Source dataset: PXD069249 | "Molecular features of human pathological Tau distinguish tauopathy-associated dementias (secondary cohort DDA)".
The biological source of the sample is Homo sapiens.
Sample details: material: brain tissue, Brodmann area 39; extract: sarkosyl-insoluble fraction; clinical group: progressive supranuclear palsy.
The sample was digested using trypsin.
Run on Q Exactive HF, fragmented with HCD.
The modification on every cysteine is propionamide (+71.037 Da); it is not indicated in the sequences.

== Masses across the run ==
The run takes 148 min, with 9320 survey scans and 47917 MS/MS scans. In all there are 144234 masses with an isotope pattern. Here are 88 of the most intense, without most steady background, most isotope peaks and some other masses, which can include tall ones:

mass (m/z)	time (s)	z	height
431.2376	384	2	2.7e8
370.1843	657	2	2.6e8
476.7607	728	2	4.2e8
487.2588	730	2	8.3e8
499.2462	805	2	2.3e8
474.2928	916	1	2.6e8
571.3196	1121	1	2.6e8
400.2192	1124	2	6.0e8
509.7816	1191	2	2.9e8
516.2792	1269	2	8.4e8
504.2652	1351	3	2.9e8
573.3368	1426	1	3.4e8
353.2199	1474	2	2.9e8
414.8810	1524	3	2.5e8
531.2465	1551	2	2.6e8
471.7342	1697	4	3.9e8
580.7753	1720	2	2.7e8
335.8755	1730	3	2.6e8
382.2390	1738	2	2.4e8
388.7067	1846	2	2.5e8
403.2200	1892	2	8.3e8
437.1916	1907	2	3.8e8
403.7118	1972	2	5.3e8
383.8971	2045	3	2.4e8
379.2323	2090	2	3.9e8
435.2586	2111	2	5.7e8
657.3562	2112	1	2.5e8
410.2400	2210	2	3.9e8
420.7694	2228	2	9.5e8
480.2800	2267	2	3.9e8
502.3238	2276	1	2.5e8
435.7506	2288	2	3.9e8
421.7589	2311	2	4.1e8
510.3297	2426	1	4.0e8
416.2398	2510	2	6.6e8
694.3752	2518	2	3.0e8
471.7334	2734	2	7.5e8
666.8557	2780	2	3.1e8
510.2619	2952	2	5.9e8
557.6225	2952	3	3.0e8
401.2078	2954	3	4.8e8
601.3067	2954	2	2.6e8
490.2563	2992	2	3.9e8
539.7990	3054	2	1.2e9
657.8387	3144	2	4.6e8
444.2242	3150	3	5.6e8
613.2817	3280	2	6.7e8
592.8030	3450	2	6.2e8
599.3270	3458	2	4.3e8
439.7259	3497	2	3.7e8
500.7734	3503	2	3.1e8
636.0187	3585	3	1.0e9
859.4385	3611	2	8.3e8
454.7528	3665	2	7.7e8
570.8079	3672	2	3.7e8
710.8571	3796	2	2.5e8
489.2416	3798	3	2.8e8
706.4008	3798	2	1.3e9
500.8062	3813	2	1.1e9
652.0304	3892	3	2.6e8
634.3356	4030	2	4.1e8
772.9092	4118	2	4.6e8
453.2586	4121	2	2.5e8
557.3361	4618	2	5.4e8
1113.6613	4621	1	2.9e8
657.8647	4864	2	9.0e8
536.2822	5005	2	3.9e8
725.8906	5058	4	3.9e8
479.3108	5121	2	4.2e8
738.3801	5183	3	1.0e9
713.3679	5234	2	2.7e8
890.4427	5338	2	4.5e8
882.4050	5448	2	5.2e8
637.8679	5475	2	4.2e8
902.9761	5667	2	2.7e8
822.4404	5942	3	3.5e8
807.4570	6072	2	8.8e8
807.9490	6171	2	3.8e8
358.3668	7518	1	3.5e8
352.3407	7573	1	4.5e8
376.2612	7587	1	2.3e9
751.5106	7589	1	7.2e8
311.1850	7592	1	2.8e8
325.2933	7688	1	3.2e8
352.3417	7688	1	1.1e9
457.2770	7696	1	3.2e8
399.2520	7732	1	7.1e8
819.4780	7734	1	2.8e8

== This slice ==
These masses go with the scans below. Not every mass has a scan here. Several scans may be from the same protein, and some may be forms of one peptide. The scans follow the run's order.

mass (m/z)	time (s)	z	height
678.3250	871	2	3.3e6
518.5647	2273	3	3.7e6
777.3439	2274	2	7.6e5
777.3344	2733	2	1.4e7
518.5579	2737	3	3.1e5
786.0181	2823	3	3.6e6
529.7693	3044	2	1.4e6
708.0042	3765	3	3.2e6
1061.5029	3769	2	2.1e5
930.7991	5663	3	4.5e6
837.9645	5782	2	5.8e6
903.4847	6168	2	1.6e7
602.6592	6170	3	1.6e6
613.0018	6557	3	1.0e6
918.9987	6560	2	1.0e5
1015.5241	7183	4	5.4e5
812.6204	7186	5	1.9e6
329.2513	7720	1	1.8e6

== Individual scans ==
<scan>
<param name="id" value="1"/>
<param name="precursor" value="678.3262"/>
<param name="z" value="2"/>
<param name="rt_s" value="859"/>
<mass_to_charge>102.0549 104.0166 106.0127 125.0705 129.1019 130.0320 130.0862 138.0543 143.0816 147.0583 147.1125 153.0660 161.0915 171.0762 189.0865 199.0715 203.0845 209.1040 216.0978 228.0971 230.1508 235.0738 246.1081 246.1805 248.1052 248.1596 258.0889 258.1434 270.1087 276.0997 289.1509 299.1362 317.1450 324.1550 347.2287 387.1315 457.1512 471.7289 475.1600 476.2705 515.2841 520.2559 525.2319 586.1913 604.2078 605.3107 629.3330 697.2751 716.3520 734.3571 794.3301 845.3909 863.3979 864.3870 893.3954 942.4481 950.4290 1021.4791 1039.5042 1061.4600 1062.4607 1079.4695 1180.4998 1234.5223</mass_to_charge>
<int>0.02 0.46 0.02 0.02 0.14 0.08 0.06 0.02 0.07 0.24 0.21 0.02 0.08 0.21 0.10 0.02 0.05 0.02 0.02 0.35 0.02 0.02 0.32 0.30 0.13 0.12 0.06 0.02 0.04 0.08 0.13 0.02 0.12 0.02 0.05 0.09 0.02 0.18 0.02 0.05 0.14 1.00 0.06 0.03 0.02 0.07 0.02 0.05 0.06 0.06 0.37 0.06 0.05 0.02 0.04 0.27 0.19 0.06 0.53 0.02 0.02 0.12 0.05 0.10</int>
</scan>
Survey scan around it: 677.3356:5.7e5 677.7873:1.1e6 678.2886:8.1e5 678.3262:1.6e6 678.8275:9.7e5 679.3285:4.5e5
Peak annotations:
ion	m/z
y1 +K	147.11
y2 +V	246.18
y5 +PGD	515.28
y7 +SN	716.35
y8 +E	845.39
y9 +P	942.45
y9(2+)	471.73
y10 +P	1039.50
y10(2+)	520.26
b2 +TS	189.09
b3 +G	246.11
b4 +A	317.15
y1-H2O	129.10
y1-NH3	130.09
b2-H2O	171.08
b3-H2O	228.10
b4-H2O	299.14
a2	161.09
a4	289.15
int(SGA)	216.10
int(PGD)	270.11
int(PPE)	324.16
int(PPESN)	525.23
imm. E	102.05
Putative peptide: TSGAPPESNPGDVK
Estimated probability: 99%
Not ruled out: n/a

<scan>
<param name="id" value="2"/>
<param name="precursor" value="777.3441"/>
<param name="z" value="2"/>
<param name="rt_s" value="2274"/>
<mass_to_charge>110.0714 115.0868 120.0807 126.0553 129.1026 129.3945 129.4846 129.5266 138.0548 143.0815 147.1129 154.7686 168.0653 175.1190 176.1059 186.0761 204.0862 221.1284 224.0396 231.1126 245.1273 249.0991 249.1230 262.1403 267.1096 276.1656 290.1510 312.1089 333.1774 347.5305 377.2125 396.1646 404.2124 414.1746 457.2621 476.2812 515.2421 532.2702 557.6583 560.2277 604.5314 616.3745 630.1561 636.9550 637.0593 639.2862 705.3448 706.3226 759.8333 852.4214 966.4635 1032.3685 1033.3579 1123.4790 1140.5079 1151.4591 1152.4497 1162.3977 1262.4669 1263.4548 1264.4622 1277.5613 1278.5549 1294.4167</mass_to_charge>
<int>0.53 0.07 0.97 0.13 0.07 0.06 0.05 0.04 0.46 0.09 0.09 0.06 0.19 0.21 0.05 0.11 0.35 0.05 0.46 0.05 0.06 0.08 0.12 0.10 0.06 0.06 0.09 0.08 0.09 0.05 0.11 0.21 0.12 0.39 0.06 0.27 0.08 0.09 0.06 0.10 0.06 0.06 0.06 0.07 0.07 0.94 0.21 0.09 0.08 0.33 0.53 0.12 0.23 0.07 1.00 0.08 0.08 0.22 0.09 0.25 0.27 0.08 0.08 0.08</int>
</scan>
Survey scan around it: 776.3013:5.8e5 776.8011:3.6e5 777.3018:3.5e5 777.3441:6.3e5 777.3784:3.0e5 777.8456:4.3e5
Peak annotations:
ion	m/z
y1 +R	175.12
y2 +T	276.17
y3 +T	377.21
y4 +V	476.28
y6 +ND	705.34
y7 +F	852.42
y8 +N	966.46
y9 +C	1140.51
y10 +H	1277.56
y10(2+)	639.29
b3 +FEH	414.17
y9-NH3	1123.48
b3-H2O	396.16
a2	249.12
int(EH-H2O)	249.10
int(EH)	267.11
int(HC)	312.11
imm. H	110.07
imm. F	120.08
y10 isotope	1278.55
Putative peptide: FEHCNFNDVTTR
Estimated probability: 99%
Not ruled out: n/a

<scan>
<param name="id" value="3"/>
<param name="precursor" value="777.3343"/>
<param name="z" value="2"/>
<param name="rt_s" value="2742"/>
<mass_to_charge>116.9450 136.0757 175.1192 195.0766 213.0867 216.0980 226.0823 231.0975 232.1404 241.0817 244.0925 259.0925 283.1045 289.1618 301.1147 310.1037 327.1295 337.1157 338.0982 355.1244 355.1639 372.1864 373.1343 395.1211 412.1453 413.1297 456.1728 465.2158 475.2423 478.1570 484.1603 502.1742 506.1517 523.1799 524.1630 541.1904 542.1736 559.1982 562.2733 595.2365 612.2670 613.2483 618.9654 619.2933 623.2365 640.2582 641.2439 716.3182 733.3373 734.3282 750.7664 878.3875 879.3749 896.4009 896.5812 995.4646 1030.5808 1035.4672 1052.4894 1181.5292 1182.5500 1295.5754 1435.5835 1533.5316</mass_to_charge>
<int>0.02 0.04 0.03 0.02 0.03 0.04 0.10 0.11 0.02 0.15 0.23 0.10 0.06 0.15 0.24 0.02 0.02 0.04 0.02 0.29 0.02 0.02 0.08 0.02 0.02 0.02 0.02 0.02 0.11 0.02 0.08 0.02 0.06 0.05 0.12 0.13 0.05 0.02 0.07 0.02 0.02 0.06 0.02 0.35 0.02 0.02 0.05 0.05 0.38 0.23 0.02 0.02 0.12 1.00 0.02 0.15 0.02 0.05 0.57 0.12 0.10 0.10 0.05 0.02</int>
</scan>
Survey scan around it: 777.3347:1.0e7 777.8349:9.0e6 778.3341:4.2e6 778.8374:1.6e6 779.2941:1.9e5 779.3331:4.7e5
Peak annotations:
ion	m/z
y1 +R	175.12
y2 +G	232.14
y3 +G	289.16
y4 +W	475.24
y5 +S	562.27
y6 +G	619.29
y7 +N	733.34
y8 +Y	896.40
y9 +V	995.46
y10 +G	1052.49
y11 +E	1181.53
y12 +N	1295.58
b2 +EE	259.09
b3 +N	373.13
b4 +E	502.17
b5 +G	559.20
y8-H2O	878.39
y8-NH3	879.37
y10-NH3	1035.47
b2-H2O	241.08
b3-H2O	355.12
b5-H2O	541.19
b5-NH3	542.17
b6-H2O	640.26
b6-NH3	641.24
a2	231.10
int(EN-CO)	216.10
int(EN-H2O)	226.08
int(EN)	244.09
int(NEG-H2O)	283.10
int(NEG)	301.11
imm. Y	136.08
Putative peptide: EENEGVYNGSWGGR
Estimated probability: 99%
Not ruled out: n/a

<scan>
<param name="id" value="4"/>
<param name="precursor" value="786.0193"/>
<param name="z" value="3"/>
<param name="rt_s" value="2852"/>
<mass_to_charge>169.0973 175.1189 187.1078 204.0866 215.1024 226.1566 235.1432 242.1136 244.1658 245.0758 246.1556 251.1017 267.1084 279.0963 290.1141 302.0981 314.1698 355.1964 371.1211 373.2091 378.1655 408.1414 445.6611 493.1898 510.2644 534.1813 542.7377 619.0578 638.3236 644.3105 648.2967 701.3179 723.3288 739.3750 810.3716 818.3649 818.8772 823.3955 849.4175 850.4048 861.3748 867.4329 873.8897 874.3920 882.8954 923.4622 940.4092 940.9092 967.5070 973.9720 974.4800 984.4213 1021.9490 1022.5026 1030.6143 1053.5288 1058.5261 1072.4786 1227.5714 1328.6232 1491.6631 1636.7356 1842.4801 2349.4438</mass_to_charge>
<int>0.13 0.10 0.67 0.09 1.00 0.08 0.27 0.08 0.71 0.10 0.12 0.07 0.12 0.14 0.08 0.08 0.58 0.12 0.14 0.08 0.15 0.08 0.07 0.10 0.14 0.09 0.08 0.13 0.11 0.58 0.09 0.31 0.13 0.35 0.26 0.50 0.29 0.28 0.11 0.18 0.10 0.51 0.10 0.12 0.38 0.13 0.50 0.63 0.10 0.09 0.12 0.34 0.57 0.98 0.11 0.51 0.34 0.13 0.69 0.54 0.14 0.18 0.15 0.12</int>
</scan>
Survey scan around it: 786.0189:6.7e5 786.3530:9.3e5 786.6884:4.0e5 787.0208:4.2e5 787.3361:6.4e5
Peak annotations:
ion	m/z
y2 +PK	244.17
y3 +E	373.21
y3(2+)	187.11
y4 +H	510.26
y5 +Q	638.32
y6 +T	739.38
y7 +Q	867.43
y9 +SV	1053.53
y10 +C	1227.57
y11 +T	1328.62
y14(2+) +GSY	818.36
y15(2+) +E	882.90
y16(2+) +D	940.41
y17(2+) +Y	1021.95
b2 +VD	215.10
b3 +V	314.17
y2-H2O	226.16
y3-H2O	355.20
y7-H2O	849.42
y7-NH3	850.40
y15-H2O(2+)	873.89
y15-NH3(2+)	874.39
int(DE)	245.08
int(SY)	251.10
int(HE)	267.11
int(YD)	279.10
int(DEG)	302.10
int(DVY)	378.17
int(YDE)	408.14
int(DVYD)	493.19
y16(2+) isotope	940.91
Putative peptide: VDVYDEGSYTCSVQTQHEPK
Estimated probability: 99%
Not ruled out: n/a

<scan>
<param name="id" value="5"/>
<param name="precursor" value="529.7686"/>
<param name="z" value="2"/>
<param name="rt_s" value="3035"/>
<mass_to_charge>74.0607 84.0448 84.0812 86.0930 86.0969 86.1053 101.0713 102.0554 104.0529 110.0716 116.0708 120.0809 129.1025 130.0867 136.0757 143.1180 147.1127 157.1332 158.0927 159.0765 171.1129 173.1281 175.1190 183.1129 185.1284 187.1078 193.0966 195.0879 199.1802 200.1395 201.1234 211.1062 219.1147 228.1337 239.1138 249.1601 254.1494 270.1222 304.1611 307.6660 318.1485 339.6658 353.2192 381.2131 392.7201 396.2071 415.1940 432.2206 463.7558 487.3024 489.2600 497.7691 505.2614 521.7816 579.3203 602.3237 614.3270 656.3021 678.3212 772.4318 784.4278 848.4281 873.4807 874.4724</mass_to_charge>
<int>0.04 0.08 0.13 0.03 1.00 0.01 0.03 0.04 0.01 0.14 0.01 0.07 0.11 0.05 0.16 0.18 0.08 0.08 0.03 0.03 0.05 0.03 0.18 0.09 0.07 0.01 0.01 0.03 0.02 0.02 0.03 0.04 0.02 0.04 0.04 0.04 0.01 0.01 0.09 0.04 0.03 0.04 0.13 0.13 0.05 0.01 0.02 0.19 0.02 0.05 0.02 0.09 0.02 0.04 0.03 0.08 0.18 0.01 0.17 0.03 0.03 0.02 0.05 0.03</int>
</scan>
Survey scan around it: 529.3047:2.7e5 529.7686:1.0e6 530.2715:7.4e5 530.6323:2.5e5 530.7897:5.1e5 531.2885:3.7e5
Peak annotations:
ion	m/z
y1 +R	175.12
y2 +E	304.16
y3 +Q	432.22
y5 +M(+15.99)V	678.32
y5(2+)	339.67
y6(2+) +L	396.21
y7 +G	848.43
b2 +(-17.03)-QV	211.11
b4 +GL	381.21
y1-NH3	158.09
y3-NH3	415.19
y5-CH4SO	614.33
y5-CH4SO(2+)	307.67
y7-CH4SO	784.43
b2-H2O	193.10
a1	84.04
a2	183.11
a4	353.22
precursor-CH4SO(2+)	497.77
int(GL-CO)	143.12
int(GL)	171.11
int(VQ-CO)	200.14
int(VQ)	228.13
int(GLM(+15.99))	318.15
imm. L/I	86.10
imm. Q	101.07
imm. E	102.06
imm. M	104.05
Putative peptide: (-17.03)-QVGLM(+15.99)VQER
Estimated probability: 99%
Not ruled out: n/a

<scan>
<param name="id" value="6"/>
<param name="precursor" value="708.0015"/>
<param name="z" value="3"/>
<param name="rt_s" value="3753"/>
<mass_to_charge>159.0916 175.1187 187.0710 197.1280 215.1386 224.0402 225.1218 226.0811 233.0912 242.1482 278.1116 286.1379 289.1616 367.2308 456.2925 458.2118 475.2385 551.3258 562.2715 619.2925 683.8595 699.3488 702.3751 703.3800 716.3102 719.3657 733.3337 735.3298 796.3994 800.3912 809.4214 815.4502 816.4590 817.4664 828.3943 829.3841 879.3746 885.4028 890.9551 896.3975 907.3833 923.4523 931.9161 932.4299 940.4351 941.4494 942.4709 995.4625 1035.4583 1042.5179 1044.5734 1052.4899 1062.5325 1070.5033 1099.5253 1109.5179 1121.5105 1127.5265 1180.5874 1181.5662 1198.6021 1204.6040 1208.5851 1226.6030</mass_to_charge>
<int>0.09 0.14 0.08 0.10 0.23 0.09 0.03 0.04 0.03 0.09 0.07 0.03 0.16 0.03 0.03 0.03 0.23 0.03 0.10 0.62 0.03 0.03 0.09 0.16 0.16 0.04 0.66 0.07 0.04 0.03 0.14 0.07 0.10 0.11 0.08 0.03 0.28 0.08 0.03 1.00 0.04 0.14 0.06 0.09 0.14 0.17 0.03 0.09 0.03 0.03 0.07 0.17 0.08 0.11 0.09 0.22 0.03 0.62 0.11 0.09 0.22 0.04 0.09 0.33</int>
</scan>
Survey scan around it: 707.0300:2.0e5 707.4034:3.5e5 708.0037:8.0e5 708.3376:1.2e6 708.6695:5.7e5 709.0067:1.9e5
Relative to scan 3, this peptide measures about 568.33 Da heavier. Recurring here: scan 3's y3, y4, y5, y6, y7, y8, y9 and y10. Shifted by that mass: scan 3's b4 to 1070.50 (b9 here), b5 to 1127.53 (b10 here).
Peak annotations:
ion	m/z
y1 +R	175.12
y3 +GG	289.16
y4 +W	475.24
y5 +S	562.27
y6 +G	619.29
y7 +N	733.33
y8 +Y	896.40
y9 +V	995.46
y10 +G	1052.49
y17(2+)	940.44
b9	1070.50
b10 +G	1127.53
b11 +V	1226.60
y4-NH3	458.21
y7-NH3	716.31
y8-NH3	879.37
y10-NH3	1035.46
y17-NH3(2+)	931.92
b2-H2O	225.12
b5-H2O	551.33
b7-H2O	809.42
b8-H2O	923.45
b10-H2O	1109.52
b11-H2O	1208.59
a2	215.14
a9	1042.52
a11	1198.60
int(EG)	187.07
int(YN)	278.11
int(EGV)	286.14
imm. W	159.09
Putative peptide: ELGLREENEGVYNGSWGGR
Estimated probability: 99%
Not ruled out: n/a

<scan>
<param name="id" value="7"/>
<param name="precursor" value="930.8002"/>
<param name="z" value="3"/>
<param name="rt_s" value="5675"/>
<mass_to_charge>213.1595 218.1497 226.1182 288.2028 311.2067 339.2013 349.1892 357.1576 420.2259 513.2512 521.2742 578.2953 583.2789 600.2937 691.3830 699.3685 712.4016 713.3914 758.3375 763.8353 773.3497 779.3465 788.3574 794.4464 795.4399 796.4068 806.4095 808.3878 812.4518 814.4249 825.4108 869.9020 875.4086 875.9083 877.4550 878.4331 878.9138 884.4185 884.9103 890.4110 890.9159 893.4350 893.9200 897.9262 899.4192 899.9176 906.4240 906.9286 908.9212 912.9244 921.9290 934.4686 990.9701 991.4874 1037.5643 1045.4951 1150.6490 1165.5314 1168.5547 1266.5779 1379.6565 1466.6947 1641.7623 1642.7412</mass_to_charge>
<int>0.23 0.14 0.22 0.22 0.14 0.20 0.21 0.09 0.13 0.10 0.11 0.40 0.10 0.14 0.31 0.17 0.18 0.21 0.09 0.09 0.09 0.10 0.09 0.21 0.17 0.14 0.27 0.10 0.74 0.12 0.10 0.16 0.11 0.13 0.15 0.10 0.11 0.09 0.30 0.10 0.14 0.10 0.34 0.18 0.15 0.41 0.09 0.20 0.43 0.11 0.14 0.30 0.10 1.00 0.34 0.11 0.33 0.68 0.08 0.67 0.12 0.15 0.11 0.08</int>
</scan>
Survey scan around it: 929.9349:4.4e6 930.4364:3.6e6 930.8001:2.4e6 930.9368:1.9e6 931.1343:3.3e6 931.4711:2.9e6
Peak annotations:
ion	m/z
y2 +AK	218.15
y3 +M	349.19
y4 +A	420.23
y5 +T	521.27
y6 +G	578.30
y7 +I	691.38
y8 +D	806.41
y9 +A	877.46
y10 +G	934.47
y11 +G	991.49
y12 +C	1165.53
y12(2+)	583.28
y13 +T	1266.58
y14 +L	1379.66
y15 +S	1466.69
y18(2+) +AIC	912.92
b2 +VL	213.16
b6	699.37
b7 +L	812.45
b10 +PGA	1037.56
b11 +I	1150.65
b7-H2O	794.45
int(PGA)	226.12
int(LPGA)	339.20
int(PGAIC)	513.25
Putative peptide: VLEDNKLPGAICSLTCGGADIGTAMAK
Estimated probability: 99%
Not ruled out: n/a

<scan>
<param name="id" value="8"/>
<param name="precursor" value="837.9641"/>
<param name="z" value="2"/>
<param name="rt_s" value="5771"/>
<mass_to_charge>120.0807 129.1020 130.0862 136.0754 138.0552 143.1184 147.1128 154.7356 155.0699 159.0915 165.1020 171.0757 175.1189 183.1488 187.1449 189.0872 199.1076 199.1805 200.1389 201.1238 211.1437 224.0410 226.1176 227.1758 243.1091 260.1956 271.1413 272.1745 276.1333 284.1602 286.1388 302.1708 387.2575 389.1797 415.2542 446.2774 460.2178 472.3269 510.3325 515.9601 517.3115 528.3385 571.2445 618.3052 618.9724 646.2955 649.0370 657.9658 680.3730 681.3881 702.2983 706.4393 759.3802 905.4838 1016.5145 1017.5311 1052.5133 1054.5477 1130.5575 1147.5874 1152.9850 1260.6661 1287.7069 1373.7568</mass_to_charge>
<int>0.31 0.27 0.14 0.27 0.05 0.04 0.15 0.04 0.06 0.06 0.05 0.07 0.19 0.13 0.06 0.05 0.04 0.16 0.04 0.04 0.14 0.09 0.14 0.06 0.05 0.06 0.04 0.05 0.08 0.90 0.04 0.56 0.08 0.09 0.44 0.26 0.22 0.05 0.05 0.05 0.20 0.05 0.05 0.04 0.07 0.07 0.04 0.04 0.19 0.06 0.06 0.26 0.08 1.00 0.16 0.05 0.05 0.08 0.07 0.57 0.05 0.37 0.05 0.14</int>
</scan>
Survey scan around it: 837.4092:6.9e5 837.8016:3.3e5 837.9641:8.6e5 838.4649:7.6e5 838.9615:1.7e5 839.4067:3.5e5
Peak annotations:
ion	m/z
y1 +K	147.11
y2 +L	260.20
y3 +W	446.28
y4 +A	517.31
y5 +Y	680.37
y7 +PQ	905.48
y9 +NQ	1147.59
y10 +I	1260.67
y11 +L	1373.76
b2 +ST	189.09
b3 +L	302.17
b4 +L	415.25
b5 +I	528.34
y1-H2O	129.10
y1-NH3	130.09
y8-NH3	1016.51
y9-NH3	1130.56
b2-H2O	171.08
b3-H2O	284.16
b5-H2O	510.33
a4	387.26
int(LL-CO)	199.18
int(QP)	226.12
int(LL)	227.18
int(NQ)	243.11
int(PQY)	389.18
int(PQYA)	460.22
int(PQYAW)	646.30
int(PQYAWL)	759.38
imm. Y	136.08
imm. W	159.09
Putative peptide: STLLINQPQYAWLK
Estimated probability: 99%
Not ruled out: n/a

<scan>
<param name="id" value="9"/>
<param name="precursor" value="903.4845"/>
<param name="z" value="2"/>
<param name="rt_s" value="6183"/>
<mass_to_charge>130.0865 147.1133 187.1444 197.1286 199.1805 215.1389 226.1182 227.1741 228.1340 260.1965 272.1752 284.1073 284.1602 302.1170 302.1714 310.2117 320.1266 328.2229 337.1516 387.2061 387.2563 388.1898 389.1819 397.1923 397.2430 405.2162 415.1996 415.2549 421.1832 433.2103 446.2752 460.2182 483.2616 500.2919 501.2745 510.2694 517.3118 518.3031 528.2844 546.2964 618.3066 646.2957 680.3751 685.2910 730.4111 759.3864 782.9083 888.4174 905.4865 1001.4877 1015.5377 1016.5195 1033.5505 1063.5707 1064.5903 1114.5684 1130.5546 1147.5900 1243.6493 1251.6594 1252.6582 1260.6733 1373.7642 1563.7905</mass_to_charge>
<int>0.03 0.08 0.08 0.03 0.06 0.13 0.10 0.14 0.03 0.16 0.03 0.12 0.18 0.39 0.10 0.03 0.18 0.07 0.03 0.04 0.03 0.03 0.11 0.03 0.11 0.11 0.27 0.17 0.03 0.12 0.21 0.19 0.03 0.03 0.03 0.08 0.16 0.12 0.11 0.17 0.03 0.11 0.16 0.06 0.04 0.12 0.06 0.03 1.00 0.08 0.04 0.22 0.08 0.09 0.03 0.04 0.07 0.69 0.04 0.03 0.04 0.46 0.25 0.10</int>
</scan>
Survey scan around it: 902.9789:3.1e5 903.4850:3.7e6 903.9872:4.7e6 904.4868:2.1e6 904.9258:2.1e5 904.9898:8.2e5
Against scan 8, the neutral mass is about 131.04 Da heavier. Shared peaks include that scan's y2, y3, y4, y5, y7, y9, y10 and y11. Shifted by that mass: scan 8's b2 to 320.13 (b3 here), b3 to 433.21 (b4 here), b4 to 546.30 (b5 here).
Peak annotations:
ion	m/z
y1 +K	147.11
y2 +L	260.20
y3 +W	446.28
y4 +A	517.31
y5 +Y	680.38
y7 +PQ	905.49
y8 +Q	1033.55
y9 +N	1147.59
y10 +I	1260.67
y11 +L	1373.76
b3 +MST	320.13
b4 +L	433.21
b5 +L	546.30
y1-NH3	130.09
y4-NH3	500.29
y8-NH3	1016.52
y9-NH3	1130.55
y10-NH3	1243.65
b3-H2O	302.12
b4-H2O	415.20
b5-H2O	528.28
a4	405.22
a5	518.30
int(TL-CO)	187.14
int(TL-H2O)	197.13
int(LL-CO)	199.18
int(TL)	215.14
int(QP)	226.12
int(LL)	227.17
int(IN)	228.13
int(STL-H2O)	284.16
int(STL)	302.17
int(TLL-H2O)	310.21
int(TLL)	328.22
int(PQY)	389.18
int(STLL)	415.25
int(YAW)	421.18
int(PQYA)	460.22
int(PQYAW)	646.30
int(PQYAWL)	759.39
Putative peptide: MSTLLINQPQYAWLK
Estimated probability: 99%
Not ruled out: n/a
Likely interfering peptide: AAVPSGASTGIYEALELR (2+), giving y6 730.41, y9 1063.57, y11 1251.66, y15 1563.79

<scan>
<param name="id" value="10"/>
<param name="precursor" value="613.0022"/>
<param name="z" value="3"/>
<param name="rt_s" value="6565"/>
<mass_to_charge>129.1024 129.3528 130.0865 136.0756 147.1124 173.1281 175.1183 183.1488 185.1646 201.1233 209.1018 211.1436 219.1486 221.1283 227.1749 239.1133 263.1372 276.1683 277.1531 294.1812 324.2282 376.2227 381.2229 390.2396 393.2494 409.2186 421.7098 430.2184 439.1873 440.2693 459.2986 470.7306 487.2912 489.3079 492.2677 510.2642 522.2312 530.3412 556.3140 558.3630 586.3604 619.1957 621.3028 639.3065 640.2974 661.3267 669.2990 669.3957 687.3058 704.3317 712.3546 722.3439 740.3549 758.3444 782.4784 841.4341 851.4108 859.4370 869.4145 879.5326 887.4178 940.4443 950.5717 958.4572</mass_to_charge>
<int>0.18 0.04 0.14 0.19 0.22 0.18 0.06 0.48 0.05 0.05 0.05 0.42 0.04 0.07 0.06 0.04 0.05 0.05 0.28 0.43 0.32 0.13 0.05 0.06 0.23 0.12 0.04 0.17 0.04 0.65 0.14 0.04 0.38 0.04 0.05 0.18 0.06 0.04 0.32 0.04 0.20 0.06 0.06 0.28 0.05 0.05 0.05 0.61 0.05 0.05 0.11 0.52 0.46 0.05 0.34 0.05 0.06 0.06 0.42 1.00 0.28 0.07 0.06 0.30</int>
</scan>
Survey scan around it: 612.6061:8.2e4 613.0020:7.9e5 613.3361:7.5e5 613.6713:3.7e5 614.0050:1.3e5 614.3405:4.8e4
Peak annotations:
ion	m/z
y1 +K	147.11
y2 +F	294.18
y3 +V	393.25
y4 +Y	556.31
y5 +L	669.40
y6 +I	782.48
y7 +P	879.53
y7(2+)	440.27
y8 +A	950.57
b2 +SI	201.12
b4 +AH	409.22
b5 +T	510.26
b6 +E	639.31
b7 +T	740.35
b8 +F	887.42
b9 +A	958.46
y1-H2O	129.10
y1-NH3	130.09
y2-H2O	276.17
y2-NH3	277.15
y3-NH3	376.22
b6-H2O	621.30
b7-H2O	722.34
b8-H2O	869.41
b9-H2O	940.44
b9-H2O(2+)	470.73
a2	173.13
a4	381.22
int(PI-CO)	183.15
int(AH)	209.10
int(PI)	211.14
int(IL)	227.17
int(HT)	239.11
int(YV)	263.14
int(PIL)	324.23
int(ILY)	390.24
int(PILY)	487.29
int(ILYV)	489.31
int(PILYV)	586.36
imm. Y	136.08
Putative peptide: SIAHTETFAPILYVFK
Estimated probability: 99%
Not ruled out: n/a

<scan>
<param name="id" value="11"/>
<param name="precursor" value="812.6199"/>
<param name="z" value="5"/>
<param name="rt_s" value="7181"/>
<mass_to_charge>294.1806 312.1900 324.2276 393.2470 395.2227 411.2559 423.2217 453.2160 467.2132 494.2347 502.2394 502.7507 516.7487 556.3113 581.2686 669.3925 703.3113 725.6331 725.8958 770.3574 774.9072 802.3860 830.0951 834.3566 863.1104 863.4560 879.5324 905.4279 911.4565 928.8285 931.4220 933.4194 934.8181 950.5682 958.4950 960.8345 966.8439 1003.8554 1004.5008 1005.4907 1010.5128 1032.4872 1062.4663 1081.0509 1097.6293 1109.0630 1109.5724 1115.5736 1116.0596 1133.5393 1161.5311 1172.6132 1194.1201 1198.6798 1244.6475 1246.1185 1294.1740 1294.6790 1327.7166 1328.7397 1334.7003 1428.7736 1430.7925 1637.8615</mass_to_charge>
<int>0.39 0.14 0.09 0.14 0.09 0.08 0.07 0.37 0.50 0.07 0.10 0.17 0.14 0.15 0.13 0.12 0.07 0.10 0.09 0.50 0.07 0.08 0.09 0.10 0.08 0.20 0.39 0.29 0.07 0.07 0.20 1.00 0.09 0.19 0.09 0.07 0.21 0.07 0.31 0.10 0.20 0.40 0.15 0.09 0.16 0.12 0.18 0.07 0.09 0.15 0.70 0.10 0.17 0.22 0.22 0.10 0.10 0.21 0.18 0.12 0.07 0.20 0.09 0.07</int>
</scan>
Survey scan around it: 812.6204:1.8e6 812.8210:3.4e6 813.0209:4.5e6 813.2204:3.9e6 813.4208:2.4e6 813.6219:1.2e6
Compared with scan 10, this peptide measures about 2222.08 Da heavier. Recurring here: scan 10's y2, y3, y4, y5, y7 and y8.
Peak annotations:
ion	m/z
y2 +FK	294.18
y3 +V	393.25
y4 +Y	556.31
y5 +L	669.39
y7 +PI	879.53
y8 +A	950.57
y9 +F	1097.63
y10 +T	1198.68
y11 +E	1327.72
y12 +T	1428.77
y20(2+)	1109.06
y22(2+) +GL	1194.12
y23(2+) +T	1244.65
y23(3+)	830.10
y24(2+) +V	1294.17
y24(3+)	863.11
y27(3+) +PTI	966.84
b4	502.24
b7 +PGN	770.36
b8 +Y	933.42
b8(2+)	467.21
b9 +V	1032.49
b9(2+)	516.75
b10 +E	1161.53
b10(2+)	581.27
b26(3+)	911.46
y13-NH3(2+)	774.91
a8	905.43
a10	1133.54
int(PTI)	312.19
int(PIL)	324.23
int(PTIV)	411.26
y20(2+) isotope	1109.57
y24(2+) isotope	1294.68
Putative peptide: VMDRPGNYVEPTIVTGLGHDASIAHTETFAPILYVFK
Estimated probability: 99%
Not ruled out: n/a

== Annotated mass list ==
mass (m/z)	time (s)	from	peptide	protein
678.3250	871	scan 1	TSGAPPESNPGDVK	NFASC
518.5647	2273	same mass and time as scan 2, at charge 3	FEHCNFNDVTTR	CD59
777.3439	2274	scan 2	FEHCNFNDVTTR	CD59
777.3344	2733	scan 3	EENEGVYNGSWGGR	ALDH7A1
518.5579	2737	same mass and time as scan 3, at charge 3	EENEGVYNGSWGGR	ALDH7A1
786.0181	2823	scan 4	VDVYDEGSYTCSVQTQHEPK	LSAMP
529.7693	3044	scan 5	(-17.03)-QVGLM(+15.99)VQER	ALDH7A1
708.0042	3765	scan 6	ELGLREENEGVYNGSWGGR	ALDH7A1
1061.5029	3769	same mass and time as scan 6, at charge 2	ELGLREENEGVYNGSWGGR	ALDH7A1
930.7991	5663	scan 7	VLEDNKLPGAICSLTCGGADIGTAMAK	ALDH7A1
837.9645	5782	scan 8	STLLINQPQYAWLK	ALDH7A1
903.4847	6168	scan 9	MSTLLINQPQYAWLK	ALDH7A1
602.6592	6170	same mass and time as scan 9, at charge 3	MSTLLINQPQYAWLK	ALDH7A1
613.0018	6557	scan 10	SIAHTETFAPILYVFK	ALDH7A1
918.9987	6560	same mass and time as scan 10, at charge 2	SIAHTETFAPILYVFK	ALDH7A1
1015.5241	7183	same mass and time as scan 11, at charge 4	VMDRPGNYVEPTIVTGLGHDASIAHTETFAPILYVFK	ALDH7A1
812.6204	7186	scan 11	VMDRPGNYVEPTIVTGLGHDASIAHTETFAPILYVFK	ALDH7A1
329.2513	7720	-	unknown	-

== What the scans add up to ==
- Scans 3, 5, 6, 7, 8, 9, 10 and 11: 8 peptides of Alpha-aminoadipic semialdehyde dehydrogenase (ALDH7A1, P49419). These scans cover residues 29-62, 237-263, 281-289 and 401-437 of its 539 residues.